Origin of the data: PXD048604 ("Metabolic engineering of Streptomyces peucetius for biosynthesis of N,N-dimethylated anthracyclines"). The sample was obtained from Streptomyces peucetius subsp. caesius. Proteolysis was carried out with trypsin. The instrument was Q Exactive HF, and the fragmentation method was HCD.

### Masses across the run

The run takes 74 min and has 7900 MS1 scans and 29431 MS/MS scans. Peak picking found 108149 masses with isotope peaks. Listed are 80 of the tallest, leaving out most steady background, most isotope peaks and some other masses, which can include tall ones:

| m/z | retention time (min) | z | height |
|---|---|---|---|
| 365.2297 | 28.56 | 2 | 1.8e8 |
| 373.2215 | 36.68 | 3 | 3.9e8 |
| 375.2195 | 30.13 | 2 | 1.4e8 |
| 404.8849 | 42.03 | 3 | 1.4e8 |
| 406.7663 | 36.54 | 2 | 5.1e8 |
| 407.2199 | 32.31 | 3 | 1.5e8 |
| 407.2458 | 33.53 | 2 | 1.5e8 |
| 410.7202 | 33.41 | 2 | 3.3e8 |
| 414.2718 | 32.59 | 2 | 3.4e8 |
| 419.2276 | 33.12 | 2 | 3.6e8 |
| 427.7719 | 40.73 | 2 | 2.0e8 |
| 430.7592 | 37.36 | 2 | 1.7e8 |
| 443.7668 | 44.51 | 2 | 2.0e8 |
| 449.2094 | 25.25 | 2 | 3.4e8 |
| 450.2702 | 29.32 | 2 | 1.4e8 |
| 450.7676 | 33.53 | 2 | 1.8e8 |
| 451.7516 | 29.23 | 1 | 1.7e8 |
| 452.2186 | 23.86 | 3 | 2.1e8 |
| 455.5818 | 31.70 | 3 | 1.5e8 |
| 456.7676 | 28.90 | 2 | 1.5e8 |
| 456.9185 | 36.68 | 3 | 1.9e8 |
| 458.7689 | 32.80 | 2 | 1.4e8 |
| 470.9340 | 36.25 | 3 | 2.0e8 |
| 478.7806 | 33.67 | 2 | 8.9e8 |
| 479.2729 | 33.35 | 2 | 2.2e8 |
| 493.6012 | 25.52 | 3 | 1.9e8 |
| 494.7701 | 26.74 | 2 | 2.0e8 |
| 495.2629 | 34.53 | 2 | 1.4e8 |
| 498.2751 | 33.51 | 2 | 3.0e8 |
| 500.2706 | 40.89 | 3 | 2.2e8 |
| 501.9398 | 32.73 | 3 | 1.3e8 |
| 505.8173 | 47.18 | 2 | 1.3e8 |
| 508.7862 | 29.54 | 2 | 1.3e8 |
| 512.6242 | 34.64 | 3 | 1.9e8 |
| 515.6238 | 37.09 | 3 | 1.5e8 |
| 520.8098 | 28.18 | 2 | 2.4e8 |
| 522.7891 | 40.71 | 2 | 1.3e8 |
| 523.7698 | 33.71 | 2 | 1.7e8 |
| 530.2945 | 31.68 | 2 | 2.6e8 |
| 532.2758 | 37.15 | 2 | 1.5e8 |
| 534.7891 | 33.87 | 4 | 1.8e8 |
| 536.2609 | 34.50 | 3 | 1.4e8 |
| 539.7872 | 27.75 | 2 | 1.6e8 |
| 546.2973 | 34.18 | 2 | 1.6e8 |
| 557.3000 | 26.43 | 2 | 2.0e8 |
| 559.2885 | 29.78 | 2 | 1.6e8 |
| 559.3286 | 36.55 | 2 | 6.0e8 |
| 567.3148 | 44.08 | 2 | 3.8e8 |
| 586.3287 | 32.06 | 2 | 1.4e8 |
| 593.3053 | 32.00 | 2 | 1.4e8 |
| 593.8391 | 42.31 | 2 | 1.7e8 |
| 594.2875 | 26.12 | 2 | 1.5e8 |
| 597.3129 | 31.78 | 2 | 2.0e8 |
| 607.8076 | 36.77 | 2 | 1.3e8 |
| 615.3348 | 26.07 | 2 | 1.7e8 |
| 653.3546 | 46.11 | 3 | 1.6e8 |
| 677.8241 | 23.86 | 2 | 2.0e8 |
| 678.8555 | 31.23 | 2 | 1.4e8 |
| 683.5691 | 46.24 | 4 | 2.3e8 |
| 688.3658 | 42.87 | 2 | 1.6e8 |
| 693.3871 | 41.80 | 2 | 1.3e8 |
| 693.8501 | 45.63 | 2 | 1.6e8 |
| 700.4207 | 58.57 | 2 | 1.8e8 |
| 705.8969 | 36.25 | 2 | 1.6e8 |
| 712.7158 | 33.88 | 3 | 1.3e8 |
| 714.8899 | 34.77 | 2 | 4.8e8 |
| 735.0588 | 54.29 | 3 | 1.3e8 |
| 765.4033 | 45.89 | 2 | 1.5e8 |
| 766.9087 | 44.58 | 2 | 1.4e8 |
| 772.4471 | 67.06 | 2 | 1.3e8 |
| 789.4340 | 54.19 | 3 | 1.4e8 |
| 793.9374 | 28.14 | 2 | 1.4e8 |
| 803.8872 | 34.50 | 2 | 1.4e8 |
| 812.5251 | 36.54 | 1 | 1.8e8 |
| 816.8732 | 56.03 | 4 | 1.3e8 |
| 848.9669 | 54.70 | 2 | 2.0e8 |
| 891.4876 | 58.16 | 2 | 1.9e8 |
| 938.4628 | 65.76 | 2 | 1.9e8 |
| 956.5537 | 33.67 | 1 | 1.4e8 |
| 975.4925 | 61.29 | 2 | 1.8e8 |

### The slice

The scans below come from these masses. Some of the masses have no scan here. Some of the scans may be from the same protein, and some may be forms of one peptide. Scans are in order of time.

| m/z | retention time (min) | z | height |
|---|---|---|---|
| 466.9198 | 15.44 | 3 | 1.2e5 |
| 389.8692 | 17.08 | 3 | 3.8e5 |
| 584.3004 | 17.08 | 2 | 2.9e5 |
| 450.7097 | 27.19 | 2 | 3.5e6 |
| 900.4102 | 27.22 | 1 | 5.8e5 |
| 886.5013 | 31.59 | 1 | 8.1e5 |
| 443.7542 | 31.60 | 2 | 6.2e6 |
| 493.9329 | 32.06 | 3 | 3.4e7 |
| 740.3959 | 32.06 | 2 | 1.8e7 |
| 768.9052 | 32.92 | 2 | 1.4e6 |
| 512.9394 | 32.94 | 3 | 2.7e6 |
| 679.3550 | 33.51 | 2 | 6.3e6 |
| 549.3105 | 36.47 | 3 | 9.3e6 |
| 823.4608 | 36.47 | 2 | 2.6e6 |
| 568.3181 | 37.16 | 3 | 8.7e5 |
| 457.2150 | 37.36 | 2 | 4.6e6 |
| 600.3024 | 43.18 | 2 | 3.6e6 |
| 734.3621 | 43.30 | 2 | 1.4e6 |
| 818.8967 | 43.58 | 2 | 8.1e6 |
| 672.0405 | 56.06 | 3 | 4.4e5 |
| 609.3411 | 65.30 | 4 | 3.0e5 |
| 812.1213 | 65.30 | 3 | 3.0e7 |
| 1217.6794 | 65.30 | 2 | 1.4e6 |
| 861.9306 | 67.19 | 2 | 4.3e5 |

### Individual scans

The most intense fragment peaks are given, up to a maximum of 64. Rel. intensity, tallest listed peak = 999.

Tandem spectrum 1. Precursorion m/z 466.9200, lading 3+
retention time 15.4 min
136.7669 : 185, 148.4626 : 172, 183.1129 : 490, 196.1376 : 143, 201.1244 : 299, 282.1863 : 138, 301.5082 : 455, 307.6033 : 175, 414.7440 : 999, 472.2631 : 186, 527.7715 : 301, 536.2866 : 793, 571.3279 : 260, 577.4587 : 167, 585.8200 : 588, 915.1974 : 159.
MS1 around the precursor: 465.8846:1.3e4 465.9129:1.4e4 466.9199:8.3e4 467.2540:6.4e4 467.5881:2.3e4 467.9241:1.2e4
Proposed peptides:
- EVVQDTRPNK[Carbamidomethyl]R, probability 0.70
Fragment ions: y6²⁺ 414.7440, y8²⁺ 536.2866, y9²⁺ 585.8200, y8-NH3²⁺ 527.7715, a2 201.1244, y4 571.3279

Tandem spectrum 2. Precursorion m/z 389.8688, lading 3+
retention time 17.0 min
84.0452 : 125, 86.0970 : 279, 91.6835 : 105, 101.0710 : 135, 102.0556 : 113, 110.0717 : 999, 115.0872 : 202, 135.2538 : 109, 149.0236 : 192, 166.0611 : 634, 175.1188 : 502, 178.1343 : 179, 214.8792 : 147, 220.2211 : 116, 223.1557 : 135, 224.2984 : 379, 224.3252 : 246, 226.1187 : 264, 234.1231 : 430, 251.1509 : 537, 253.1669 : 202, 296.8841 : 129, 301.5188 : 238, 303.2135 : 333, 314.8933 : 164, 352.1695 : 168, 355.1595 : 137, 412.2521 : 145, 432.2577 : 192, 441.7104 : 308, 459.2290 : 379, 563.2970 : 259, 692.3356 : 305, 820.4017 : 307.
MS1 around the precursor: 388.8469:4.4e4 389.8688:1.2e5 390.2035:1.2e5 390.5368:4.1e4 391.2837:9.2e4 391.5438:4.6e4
Proposed peptides:
- IHPQEMEKR, probability 0.99
Fragment ions: imm. H 110.0717, b2 251.1509, y1 175.1188, y7²⁺ 459.2290, y2 303.2135, y6 820.4017, y5 692.3356, imm. L/I 86.0970, internal-PQ 226.1187, y4 563.2970, y3 432.2577, internal-PQE 355.1595, a2 223.1557, imm. Q 101.0710, imm. E-H2O 84.0452, imm. E 102.0556

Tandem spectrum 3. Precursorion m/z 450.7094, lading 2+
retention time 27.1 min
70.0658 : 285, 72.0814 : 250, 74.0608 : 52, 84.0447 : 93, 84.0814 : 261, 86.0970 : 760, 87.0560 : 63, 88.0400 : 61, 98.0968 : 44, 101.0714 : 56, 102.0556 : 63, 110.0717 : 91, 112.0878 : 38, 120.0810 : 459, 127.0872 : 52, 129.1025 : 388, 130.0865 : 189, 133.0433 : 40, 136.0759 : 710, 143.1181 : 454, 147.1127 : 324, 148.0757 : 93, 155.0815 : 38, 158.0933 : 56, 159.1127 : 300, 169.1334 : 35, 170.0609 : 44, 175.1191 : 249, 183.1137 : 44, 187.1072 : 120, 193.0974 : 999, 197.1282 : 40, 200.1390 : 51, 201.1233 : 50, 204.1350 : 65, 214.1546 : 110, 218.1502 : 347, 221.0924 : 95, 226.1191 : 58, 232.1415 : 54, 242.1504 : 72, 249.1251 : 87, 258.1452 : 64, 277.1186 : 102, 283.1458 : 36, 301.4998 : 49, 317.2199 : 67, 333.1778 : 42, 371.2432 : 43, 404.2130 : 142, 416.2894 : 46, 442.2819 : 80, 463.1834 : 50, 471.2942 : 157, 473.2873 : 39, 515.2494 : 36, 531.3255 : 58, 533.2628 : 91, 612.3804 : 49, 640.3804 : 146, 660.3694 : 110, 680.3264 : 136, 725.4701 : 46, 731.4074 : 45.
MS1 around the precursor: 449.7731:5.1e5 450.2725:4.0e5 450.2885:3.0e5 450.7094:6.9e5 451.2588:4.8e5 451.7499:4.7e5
Proposed peptides:
- GYFEADAK, probability 0.99
Fragment ions: a2 193.0974, imm. Y 136.0759, imm. F 120.0810, y1-H2O 129.1025, y2 218.1502, y1 147.1127, imm. K-NH3 84.0814, y1-NH3 130.0865, y4 404.2130, y6 680.3264, b2 221.0924, imm. E-H2O 84.0447, y5 533.2628, imm. E 102.0556, imm. D 88.0400, y2-H2O 200.1390, y2-NH3 201.1233, internal-FEAD 463.1834, y3 333.1778, y5-H2O 515.2494

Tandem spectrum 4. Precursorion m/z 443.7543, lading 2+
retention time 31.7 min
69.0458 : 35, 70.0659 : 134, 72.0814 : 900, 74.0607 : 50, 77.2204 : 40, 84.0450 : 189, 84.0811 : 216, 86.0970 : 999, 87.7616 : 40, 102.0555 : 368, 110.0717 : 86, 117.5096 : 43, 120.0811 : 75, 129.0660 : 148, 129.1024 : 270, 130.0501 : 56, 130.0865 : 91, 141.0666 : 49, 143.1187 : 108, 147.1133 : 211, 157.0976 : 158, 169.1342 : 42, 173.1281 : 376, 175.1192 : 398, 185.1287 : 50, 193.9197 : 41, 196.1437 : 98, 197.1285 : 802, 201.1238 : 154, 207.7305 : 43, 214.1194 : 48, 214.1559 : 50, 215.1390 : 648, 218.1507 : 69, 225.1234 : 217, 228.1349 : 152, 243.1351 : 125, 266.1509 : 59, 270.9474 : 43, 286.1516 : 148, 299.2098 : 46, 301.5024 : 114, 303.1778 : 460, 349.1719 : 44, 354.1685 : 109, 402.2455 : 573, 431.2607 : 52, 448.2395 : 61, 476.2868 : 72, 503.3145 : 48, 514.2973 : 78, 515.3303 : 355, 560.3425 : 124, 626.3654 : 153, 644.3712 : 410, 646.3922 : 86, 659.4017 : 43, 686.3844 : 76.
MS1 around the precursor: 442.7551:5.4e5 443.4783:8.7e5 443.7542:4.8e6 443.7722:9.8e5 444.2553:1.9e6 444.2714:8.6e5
Proposed peptides:
- EIELVQR, probability 0.99
Fragment ions: imm. L/I 86.0970, imm. V 72.0814, a2 215.1390, y3 402.2455, y2 303.1778, y5 644.3712, y1 175.1192, a1 102.0555, y4 515.3303, b2-H2O 225.1234, imm. E-H2O 84.0450, y5-H2O 626.3654, internal-VQ 228.1349, y2-NH3 286.1516, b2 243.1351, b3-H2O 354.1685

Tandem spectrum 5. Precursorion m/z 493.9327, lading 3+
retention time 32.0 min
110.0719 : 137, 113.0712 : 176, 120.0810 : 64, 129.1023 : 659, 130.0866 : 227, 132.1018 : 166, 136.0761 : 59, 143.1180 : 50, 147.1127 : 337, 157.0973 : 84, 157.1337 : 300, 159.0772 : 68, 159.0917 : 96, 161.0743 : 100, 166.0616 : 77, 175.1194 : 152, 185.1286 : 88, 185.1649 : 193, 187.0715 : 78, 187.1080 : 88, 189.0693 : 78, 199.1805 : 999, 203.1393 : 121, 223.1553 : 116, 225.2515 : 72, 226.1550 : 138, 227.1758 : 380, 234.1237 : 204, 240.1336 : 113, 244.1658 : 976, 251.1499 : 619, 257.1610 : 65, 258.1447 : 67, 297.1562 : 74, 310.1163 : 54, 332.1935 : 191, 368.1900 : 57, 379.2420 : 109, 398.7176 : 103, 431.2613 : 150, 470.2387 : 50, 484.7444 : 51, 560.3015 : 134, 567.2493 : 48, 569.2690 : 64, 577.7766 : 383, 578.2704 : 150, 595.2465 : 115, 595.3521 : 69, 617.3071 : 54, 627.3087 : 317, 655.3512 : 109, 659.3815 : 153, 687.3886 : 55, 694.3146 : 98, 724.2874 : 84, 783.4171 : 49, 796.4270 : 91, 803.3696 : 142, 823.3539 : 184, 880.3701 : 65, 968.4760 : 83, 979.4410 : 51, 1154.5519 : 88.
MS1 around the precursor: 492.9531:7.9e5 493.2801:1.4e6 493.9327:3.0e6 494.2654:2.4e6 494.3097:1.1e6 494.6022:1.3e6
Proposed peptides:
- LLVGEGDHVEVGQK, probability 0.99
Fragment ions: a2 199.1805, y1-H2O 129.1023, y11²⁺ 577.7766, b2 227.1758, y1 147.1127, y12²⁺ 627.3087, y1-NH3 130.0866, y3 332.1935, y6 659.3815, y4 431.2613, imm. H 110.0719, y5 560.3015, y7²⁺ 398.7176, y7 796.4270, y11 1154.5519, y9 968.4760, y2-NH3 258.1447, y2-H2O 257.1610, y11-NH3²⁺ 569.2690, internal-GDH 310.1163, y9²⁺ 484.7444

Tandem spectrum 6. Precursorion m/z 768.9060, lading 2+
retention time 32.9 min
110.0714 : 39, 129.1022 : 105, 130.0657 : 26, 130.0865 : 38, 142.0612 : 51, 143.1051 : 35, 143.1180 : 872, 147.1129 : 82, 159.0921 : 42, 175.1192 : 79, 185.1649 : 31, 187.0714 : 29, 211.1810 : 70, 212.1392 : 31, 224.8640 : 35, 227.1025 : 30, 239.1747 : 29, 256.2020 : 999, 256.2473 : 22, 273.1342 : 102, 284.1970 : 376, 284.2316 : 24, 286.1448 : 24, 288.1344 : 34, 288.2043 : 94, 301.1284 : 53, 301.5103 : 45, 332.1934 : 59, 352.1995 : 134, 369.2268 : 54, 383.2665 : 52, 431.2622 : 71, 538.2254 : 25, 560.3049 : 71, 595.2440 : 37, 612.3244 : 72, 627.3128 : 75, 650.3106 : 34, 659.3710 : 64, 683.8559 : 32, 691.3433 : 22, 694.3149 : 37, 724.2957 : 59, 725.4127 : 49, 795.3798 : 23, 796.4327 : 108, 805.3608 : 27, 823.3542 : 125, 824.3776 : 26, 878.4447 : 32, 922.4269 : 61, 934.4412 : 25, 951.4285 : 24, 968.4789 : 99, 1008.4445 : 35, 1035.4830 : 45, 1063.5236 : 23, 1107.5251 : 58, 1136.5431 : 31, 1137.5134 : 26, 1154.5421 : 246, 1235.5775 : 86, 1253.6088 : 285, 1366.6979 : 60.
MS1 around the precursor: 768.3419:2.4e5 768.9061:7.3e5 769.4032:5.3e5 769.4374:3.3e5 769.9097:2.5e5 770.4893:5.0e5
Against scan 5, this peptide measures about 57.02 Da heavier. Shared peaks include scan 5's y3, y4, y5, y6, y7, y9, y11 and y12²⁺. Moved by the same mass: that scan's b2 to 284.1970.
Proposed peptides:
- [Carbamidomethyl]-LLVGEGDHVEVGQK, probability 0.85
Fragment ions: a2 256.2020, a1 143.1180, b2 284.1970, y12 1253.6088, y11 1154.5421, y7 796.4327, y1-H2O 129.1022, y9 968.4789, y1 147.1129, y12²⁺ 627.3128, y5 560.3049, y4 431.2622, y6 659.3710, y13 1366.6979, y3 332.1934, b3 383.2665, imm. H 110.0714, y1-NH3 130.0865, y13²⁺ 683.8559, b8 878.4447, y11-H2O 1136.5431, internal-GE 187.0714, y11-NH3 1137.5134

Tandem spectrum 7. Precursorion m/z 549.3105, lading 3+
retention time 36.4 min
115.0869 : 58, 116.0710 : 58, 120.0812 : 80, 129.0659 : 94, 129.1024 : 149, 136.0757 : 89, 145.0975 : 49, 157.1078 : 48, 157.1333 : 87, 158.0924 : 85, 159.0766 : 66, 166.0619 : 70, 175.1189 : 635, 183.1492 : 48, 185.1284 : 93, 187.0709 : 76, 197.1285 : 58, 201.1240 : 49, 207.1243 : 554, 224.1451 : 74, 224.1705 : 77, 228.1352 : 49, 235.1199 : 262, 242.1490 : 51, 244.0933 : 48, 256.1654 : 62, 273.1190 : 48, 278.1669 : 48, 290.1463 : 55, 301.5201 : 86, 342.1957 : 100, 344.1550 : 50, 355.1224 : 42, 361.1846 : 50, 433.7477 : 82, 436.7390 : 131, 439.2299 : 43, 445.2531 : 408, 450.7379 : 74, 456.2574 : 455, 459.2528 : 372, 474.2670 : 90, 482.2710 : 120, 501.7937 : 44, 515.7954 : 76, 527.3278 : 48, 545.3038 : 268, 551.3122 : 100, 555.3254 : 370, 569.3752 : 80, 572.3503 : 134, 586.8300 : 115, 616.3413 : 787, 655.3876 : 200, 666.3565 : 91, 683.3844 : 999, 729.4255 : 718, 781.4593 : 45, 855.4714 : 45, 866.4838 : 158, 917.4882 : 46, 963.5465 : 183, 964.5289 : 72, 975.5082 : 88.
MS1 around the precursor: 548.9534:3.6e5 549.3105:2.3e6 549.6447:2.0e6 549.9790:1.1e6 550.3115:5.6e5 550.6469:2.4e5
Proposed peptides:
- RLGEVQPHLAALADR, probability 0.99
Fragment ions: b6 683.3844, y6 616.3413, y7 729.4255, y1 175.1189, internal-PH-CO 207.1243, b4 456.2574, b8²⁺ 459.2528, b5 555.3254, y5 545.3038, internal-PH 235.1199, a6 655.3876, y9 963.5465, y8 866.4838, y9²⁺ 482.2710, b11²⁺ 586.8300, b10²⁺ 551.3122, b6²⁺ 342.1957, internal-LA 185.1284, b6-NH3 666.3565, y4 474.2670, internal-LA-CO 157.1333, y1-NH3 158.0924, y8²⁺ 433.7477, b9²⁺ 515.7954, internal-GE 187.0709, b8-NH3²⁺ 450.7379, internal-GE-CO 159.0766, internal-LAA 256.1654, y2 290.1463, y3 361.1846, y3-NH3 344.1550, internal-VQ 228.1352, a5 527.3278, y1-H2O 157.1078, b5²⁺ 278.1669, y2-NH3 273.1190, b8 917.4882, b4-NH3 439.2299

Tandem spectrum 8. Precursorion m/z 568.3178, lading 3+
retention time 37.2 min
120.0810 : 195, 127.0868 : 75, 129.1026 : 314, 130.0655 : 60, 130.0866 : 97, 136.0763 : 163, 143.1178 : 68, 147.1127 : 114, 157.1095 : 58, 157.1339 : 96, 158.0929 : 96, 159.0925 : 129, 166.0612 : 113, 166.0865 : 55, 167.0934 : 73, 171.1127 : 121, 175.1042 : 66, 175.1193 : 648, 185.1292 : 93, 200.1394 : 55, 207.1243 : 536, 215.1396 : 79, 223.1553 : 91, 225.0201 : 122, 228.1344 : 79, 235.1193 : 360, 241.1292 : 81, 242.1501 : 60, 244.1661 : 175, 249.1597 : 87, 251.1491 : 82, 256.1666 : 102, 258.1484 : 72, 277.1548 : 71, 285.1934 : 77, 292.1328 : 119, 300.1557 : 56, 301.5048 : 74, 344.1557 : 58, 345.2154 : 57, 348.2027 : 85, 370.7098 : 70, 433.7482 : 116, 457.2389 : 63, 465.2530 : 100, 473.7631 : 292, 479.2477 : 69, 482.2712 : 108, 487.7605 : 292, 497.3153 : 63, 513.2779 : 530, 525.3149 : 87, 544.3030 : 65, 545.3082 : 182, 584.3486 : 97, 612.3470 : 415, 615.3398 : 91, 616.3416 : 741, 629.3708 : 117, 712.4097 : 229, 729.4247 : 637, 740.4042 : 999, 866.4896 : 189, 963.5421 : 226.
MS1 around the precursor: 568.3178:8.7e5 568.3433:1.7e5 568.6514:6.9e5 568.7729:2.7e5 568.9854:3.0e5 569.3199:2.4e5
Relative to scan 7, this peptide measures about 57.02 Da heavier. Recurring here: that scan's y1, y5, y6, y7, y8, y8²⁺, y9 and y9²⁺. Shifted by that mass, divided by the ion's charge: that scan's b4 to 513.2779, b5 to 612.3470, b6 to 740.4042, b6²⁺ to 370.7098, b8²⁺ to 487.7605.
Proposed peptides:
- [Carbamidomethyl]-RLGEVQPHLAALADR, probability 0.55
- RLGE[Carbamidomethyl]VQPHLAALADR, probability 0.20
Fragment ions, taking the likeliest candidate: b6 740.4042, y6 616.3416, y1 175.1193, y7 729.4247, internal-PH-CO 207.1243, b4 513.2779, b5 612.3470, internal-PH 235.1193, y9-NH3²⁺ 473.7631, b8²⁺ 487.7605, y7-NH3 712.4097, y9 963.5421, y8 866.4896, y5 545.3082, internal-LG 171.1127, y8²⁺ 433.7482, y9²⁺ 482.2712, internal-LAA 256.1666, a5 584.3486, internal-LA-CO 157.1339, y1-NH3 158.0929, internal-LA 185.1292, internal-HL-CO 223.1553, b11²⁺ 615.3398, internal-PHL 348.2027, internal-HL 251.1491, internal-VQ 228.1344, b6²⁺ 370.7098, b8-NH3²⁺ 479.2477, internal-LG-CO 143.1178, b9²⁺ 544.3030, y4-NH3 457.2389, y3-NH3 344.1557, y1-H2O 157.1095, y6-NH3²⁺ 300.1557, internal-VQ-CO 200.1394

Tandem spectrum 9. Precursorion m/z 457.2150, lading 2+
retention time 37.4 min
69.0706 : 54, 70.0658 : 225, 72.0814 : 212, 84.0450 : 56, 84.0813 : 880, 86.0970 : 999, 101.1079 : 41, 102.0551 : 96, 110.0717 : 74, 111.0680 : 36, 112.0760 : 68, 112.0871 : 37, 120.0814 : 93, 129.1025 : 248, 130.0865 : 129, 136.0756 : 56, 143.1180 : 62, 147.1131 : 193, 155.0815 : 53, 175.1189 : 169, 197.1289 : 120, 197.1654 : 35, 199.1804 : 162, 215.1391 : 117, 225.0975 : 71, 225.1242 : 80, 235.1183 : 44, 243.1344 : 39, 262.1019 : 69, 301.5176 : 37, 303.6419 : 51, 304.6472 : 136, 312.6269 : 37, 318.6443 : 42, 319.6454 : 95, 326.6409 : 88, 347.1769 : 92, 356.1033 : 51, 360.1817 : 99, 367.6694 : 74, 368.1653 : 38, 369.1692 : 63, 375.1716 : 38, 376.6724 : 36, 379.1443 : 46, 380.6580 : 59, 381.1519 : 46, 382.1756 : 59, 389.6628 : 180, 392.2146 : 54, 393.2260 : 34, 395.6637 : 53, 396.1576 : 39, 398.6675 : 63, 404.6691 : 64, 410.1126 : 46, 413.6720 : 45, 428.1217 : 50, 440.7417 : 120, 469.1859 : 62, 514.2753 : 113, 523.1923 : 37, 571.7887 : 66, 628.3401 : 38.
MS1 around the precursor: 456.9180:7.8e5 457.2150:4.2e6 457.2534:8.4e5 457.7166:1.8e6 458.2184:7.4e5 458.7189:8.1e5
Proposed peptides: no peptide assigned

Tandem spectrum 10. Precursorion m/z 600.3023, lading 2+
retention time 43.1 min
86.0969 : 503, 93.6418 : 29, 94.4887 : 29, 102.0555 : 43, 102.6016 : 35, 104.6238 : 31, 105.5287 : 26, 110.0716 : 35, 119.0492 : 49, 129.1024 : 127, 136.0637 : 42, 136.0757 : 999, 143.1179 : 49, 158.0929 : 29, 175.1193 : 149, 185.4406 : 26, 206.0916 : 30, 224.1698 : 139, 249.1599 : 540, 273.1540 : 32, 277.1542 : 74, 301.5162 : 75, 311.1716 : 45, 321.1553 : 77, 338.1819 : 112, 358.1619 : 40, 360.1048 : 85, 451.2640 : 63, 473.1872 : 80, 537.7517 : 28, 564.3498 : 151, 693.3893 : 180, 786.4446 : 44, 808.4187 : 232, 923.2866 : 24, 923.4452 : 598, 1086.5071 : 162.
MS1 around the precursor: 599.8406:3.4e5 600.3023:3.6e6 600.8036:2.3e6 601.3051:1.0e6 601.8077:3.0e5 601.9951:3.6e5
Proposed peptides:
- LYDDELIYR, probability 0.99
Fragment ions: imm. Y 136.0757, y7 923.4452, a2 249.1599, imm. L/I 86.0969, y6 808.4187, y5 693.3893, y8 1086.5071, y4 564.3498, y1 175.1193, y2 338.1819, internal-DDE 360.1048, internal-DDEL 473.1872, y2-NH3 321.1553, b2 277.1542, y3 451.2640, imm. E 102.0555, internal-DEL 358.1619, y1-NH3 158.0929

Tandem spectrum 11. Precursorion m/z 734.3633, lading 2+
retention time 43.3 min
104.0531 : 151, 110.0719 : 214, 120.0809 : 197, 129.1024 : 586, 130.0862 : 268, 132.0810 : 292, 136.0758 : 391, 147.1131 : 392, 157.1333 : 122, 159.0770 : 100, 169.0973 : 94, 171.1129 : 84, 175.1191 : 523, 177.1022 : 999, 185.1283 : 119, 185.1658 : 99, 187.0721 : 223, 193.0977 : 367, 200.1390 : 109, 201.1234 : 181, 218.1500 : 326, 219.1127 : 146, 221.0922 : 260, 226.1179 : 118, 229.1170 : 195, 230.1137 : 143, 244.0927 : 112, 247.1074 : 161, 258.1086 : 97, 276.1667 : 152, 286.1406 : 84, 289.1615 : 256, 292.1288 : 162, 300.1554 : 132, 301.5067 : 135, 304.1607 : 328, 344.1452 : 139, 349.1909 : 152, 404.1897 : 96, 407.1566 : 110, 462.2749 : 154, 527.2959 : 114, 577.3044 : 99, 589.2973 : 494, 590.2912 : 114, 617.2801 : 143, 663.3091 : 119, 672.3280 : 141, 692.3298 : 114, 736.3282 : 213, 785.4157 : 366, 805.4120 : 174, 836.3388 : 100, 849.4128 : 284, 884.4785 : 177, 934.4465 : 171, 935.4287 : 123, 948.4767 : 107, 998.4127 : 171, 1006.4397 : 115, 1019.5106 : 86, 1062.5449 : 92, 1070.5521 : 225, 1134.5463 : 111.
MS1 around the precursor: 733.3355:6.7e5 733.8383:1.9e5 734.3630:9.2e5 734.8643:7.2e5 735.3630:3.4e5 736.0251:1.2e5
Proposed peptides:
- GYIDAVIM[Oxidation]PSETR, probability 0.99
Fragment ions: y1 175.1191, y5 589.2973, imm. Y 136.0758, a2 193.0977, y7-CH4SO 785.4157, y7 849.4128, b2 221.0922, y10-CH4SO 1070.5521, y6 736.3282, y8-CH4SO 884.4785, y2 276.1667, imm. M 104.0531, y6-CH4SO 672.3280, internal-IDA 300.1554, y10 1134.5463, y8 948.4767, y9 1019.5106, internal-DAV 286.1406

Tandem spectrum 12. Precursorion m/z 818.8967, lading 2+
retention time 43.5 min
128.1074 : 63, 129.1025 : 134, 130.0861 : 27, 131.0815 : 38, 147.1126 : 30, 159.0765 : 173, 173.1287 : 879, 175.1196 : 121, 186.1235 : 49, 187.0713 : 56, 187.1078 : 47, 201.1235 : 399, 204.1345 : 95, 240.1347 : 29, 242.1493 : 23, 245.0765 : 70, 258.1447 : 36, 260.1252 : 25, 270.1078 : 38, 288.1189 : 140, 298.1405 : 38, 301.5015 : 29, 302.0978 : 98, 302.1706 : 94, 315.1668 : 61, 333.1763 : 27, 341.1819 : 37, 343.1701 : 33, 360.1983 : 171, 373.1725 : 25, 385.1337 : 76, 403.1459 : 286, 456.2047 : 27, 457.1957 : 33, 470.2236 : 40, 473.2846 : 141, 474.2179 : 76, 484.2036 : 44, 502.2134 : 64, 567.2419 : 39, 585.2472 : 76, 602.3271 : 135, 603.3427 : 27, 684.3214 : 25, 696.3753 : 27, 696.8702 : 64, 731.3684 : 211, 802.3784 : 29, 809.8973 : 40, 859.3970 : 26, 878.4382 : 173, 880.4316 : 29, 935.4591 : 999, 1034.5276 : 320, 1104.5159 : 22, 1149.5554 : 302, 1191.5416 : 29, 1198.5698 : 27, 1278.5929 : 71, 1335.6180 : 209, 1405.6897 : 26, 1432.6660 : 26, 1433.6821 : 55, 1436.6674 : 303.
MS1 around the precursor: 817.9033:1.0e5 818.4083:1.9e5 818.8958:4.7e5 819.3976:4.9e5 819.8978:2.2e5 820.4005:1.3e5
Proposed peptides:
- TVTGEDVGFEELGGAR, probability 0.99
Fragment ions: y9 935.4591, a2 173.1287, b2 201.1235, y10 1034.5276, y14 1436.6674, y11 1149.5554, internal-TGED 403.1459, y7 731.3684, y13 1335.6180, internal-TG 159.0765, y8 878.4382, y4 360.1983, y5 473.2846, internal-TGE 288.1189, y6 602.3271, y1 175.1196, internal-GED 302.0978, b3 302.1706, b6-H2O 585.2472, y12 1278.5929, internal-ED 245.0765, internal-GE 187.0713, parent-H2O²⁺ 809.8973, b5-H2O 470.2236, internal-TG-CO 131.0815, internal-TGE-H2O 270.1078, b4-H2O 341.1819, internal-VTG 258.1447, y4-NH3 343.1701, internal-VTG-H2O 240.1347, b7-H2O 684.3214

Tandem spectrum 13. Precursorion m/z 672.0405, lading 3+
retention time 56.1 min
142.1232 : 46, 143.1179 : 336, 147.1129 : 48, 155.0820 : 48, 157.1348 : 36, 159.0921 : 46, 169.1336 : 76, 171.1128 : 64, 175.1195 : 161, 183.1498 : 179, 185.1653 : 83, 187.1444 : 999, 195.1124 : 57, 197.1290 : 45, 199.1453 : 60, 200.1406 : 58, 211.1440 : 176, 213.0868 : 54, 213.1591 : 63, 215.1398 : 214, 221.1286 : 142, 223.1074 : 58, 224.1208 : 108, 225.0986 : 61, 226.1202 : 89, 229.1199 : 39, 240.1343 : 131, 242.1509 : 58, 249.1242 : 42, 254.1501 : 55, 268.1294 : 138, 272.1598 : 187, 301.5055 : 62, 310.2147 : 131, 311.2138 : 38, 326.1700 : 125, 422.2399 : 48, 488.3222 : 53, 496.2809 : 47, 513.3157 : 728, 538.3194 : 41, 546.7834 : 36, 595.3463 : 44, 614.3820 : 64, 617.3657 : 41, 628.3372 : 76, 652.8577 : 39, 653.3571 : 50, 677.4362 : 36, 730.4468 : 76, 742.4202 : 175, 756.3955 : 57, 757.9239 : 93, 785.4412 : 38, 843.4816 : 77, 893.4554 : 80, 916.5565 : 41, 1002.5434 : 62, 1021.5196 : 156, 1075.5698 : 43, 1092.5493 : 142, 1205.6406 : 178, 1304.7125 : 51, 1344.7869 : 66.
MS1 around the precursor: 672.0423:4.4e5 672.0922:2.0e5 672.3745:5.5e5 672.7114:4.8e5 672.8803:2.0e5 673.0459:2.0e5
Proposed peptides:
- TLGLDPLVLAGAHQDPQIR, probability 0.99
Fragment ions: a2 187.1444, y4 513.3157, internal-LG-CO 143.1179, b2 215.1398, b3 272.1598, internal-PL-CO 183.1498, y11 1205.6406, internal-PL 211.1440, y1 175.1195, y9 1021.5196, y10 1092.5493, internal-PLV 310.2147, internal-LDP 326.1700, y14²⁺ 757.9239, internal-PQ 226.1202, internal-LV-CO 185.1653, y7 893.4554, y5 628.3372, internal-LG 171.1128, internal-LV 213.1591, internal-QI 242.1509, y6 756.3955, b3-H2O 254.1501, internal-DP 213.0868, y12 1304.7125, y12²⁺ M+1 653.3571, y4-NH3 496.2809, b2-H2O 197.1290, y12²⁺ 652.8577, internal-LD 229.1199, y10²⁺ 546.7834

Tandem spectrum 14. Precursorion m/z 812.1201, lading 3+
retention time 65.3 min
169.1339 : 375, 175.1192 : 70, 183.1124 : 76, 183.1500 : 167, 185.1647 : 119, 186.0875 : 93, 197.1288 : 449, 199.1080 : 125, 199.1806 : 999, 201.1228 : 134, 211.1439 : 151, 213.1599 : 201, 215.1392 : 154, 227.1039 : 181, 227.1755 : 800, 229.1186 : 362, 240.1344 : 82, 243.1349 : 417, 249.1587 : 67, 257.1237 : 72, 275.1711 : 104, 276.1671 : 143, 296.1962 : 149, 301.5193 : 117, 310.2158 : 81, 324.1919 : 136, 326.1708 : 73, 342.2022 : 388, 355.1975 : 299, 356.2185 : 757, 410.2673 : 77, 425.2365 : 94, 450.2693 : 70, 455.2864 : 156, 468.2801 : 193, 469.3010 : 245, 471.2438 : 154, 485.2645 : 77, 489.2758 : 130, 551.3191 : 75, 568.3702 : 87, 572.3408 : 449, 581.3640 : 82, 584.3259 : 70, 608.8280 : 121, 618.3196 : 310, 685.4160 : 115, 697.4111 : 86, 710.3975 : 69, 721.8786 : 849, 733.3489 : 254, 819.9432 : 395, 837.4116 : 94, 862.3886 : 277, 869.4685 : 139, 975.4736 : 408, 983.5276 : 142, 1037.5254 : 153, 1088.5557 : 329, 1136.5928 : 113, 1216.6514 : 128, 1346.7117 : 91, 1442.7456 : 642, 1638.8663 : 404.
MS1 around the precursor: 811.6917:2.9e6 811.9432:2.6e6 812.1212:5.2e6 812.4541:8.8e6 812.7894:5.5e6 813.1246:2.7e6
Proposed peptides:
- LLELVEVPVPEKLLEDEVNTR, probability 0.99
Fragment ions: a2 199.1806, y12²⁺ 721.8786, b2 227.1755, b3 356.2185, y12 1442.7456, internal-VP 197.1288, internal-LE 243.1349, y8 975.4736, y14 1638.8663, y14²⁺ 819.9432, internal-ELV 342.2022, internal-VP-CO 169.1339, internal-VE 229.1186, y9 1088.5557, y5 618.3196, internal-PEK 355.1975, y7 862.3886, y6 733.3489, b4 469.3010, internal-LV 213.1599, internal-PEKL 468.2801, internal-PE 227.1039, internal-LELV 455.2864, internal-LE-CO 215.1392, internal-ELVE 471.2438, internal-VPV 296.1962, y2 276.1671, y17²⁺ 983.5276, y15²⁺ 869.4685, internal-ELV-H2O 324.1919, internal-VE-CO 201.1228, y4 489.2758, y10 1216.6514, internal-PE-CO 199.1080, y10²⁺ 608.8280, internal-LV-CO 185.1647, internal-VEVP 425.2365, b5 568.3702, b6 697.4111, internal-PEKLL 581.3640, internal-PVPEK 551.3191, internal-EVP 326.1708, y1 175.1192

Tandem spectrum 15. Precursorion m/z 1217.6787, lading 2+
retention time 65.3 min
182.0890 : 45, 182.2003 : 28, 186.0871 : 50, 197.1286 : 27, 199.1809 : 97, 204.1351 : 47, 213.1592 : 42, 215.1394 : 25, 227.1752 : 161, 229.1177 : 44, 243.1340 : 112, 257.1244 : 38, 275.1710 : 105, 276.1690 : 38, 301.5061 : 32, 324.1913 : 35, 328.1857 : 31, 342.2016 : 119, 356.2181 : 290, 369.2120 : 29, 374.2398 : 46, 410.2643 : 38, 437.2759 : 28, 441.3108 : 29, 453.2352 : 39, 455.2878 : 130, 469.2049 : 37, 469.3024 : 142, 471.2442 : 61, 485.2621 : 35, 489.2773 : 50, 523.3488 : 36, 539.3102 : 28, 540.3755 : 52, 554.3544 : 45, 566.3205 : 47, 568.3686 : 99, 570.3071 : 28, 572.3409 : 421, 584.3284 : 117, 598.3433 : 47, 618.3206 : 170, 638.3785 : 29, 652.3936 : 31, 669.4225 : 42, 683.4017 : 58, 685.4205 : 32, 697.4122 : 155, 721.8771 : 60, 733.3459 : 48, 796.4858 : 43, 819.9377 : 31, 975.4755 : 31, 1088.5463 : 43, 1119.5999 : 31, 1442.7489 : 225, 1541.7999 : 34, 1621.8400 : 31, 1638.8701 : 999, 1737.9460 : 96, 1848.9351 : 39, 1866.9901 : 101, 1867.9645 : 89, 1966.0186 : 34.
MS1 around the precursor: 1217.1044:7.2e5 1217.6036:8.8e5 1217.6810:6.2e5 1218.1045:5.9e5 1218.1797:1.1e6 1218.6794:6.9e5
The same neutral mass as scan 14, in a different charge state and at about the same time. The peaks in common include scan 14's y4, y5, y6, y8, y12, y12²⁺, y14 and y14²⁺.
Proposed peptides:
- LLELVEVPVPEKLLEDEVNTR, probability 0.99
Fragment ions: y14 1638.8701, b3 356.2181, y12 1442.7489, y5 618.3206, b2 227.1752, b6 697.4122, b4 469.3024, internal-LELV 455.2878, internal-ELV 342.2016, internal-LE 243.1340, y16 1866.9901, b5 568.3686, a2 199.1809, y15 1737.9460, internal-ELVE 471.2442, y12²⁺ 721.8771, a5 540.3755, y4 489.2773, y6 733.3459, internal-VE 229.1177, b7 796.4858, a6 669.4225, internal-LV 213.1592, y2 276.1690, internal-ELV-H2O 324.1913, y14-NH3 1621.8400, internal-VEV 328.1857, y8 975.4755, y14²⁺ 819.9377, internal-VP 197.1286, internal-LE-CO 215.1394

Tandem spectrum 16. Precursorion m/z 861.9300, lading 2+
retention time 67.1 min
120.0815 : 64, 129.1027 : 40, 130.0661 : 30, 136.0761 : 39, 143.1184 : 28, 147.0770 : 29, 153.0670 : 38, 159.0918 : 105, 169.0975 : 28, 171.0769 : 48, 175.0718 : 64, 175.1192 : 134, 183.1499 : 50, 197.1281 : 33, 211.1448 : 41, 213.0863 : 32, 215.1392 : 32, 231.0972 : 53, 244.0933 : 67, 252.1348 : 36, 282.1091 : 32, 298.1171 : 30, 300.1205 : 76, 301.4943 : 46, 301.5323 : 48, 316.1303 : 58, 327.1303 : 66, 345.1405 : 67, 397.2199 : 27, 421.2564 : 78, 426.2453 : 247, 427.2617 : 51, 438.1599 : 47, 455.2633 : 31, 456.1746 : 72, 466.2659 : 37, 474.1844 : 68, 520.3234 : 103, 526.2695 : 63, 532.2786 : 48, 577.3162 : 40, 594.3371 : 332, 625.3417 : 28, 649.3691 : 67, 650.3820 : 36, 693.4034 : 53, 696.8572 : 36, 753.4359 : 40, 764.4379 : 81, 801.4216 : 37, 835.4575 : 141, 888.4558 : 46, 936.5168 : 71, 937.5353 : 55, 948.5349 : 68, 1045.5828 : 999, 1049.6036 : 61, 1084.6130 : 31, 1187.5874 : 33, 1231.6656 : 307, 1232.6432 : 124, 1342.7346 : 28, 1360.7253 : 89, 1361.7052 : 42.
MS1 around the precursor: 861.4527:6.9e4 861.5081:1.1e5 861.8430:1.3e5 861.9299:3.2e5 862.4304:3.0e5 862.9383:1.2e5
Proposed peptides:
- SSSTEWPLWEVFVR, probability 0.99
Fragment ions: y8 1045.5828, y9 1231.6656, y6 835.4575, y1 175.1192, imm. W 159.0918, y4 520.3234, y10 1360.7253, y3 421.2564, y7 948.5349, b5-H2O 474.1844, b3-H2O 244.0933, y5 649.3691, b4-H2O 345.1405, b2 175.0718, imm. F 120.0815, internal-EWPL 526.2695, internal-EW 316.1303, internal-TE 231.0972, internal-PL-CO 183.1499, internal-PL 211.1448, internal-TE-H2O 213.0863, internal-EW-H2O 298.1171, a2 147.0770

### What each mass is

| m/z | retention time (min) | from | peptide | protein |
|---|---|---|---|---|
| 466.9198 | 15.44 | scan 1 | EVVQDTRPNK[Carbamidomethyl]R (uncertain) | - |
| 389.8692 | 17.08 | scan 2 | IHPQEMEKR | valS |
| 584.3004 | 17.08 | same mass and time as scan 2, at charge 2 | IHPQEMEKR | valS |
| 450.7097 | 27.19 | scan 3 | GYFEADAK | valS |
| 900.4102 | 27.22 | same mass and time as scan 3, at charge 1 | GYFEADAK | valS |
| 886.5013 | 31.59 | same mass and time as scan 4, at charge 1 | EIELVQR | valS |
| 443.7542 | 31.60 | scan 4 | EIELVQR | valS |
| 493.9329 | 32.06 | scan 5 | LLVGEGDHVEVGQK | - |
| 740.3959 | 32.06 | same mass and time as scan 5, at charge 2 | LLVGEGDHVEVGQK | - |
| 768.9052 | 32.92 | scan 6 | [Carbamidomethyl]-LLVGEGDHVEVGQK | - |
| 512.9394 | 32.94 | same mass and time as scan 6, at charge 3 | [Carbamidomethyl]-LLVGEGDHVEVGQK | - |
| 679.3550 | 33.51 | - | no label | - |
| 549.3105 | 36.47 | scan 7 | RLGEVQPHLAALADR | - |
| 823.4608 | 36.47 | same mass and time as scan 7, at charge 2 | RLGEVQPHLAALADR | - |
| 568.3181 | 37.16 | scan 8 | [Carbamidomethyl]-RLGEVQPHLAALADR (uncertain) | - |
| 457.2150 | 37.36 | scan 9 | no label | - |
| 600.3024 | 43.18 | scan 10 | LYDDELIYR | valS |
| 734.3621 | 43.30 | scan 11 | GYIDAVIM[Oxidation]PSETR | Acyl-CoA carboxylase subunit beta (A0ABY6IAN4) |
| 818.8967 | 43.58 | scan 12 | TVTGEDVGFEELGGAR | Acyl-CoA carboxylase subunit beta (A0ABY6IAN4) |
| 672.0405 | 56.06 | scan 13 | TLGLDPLVLAGAHQDPQIR | - |
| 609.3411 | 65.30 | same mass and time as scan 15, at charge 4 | LLELVEVPVPEKLLEDEVNTR | - |
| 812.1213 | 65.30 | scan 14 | LLELVEVPVPEKLLEDEVNTR | - |
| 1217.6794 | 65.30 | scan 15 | LLELVEVPVPEKLLEDEVNTR | - |
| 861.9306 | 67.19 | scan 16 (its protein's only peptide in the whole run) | SSSTEWPLWEVFVR | paaB (rests on one peptide) |

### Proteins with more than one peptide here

- Scans 2, 3, 4 and 10: 4 peptides of Valine--tRNA ligase (valS, A0ABY6I816). These scans cover residues 36-43, 173-181, 391-399 and 727-733 of its 873 residues.
- Scans 11 and 12: 2 peptides of Acyl-CoA carboxylase subunit beta (OGH68_23080, A0ABY6IAN4). These scans cover residues 216-231 and 495-507 of its 534 residues.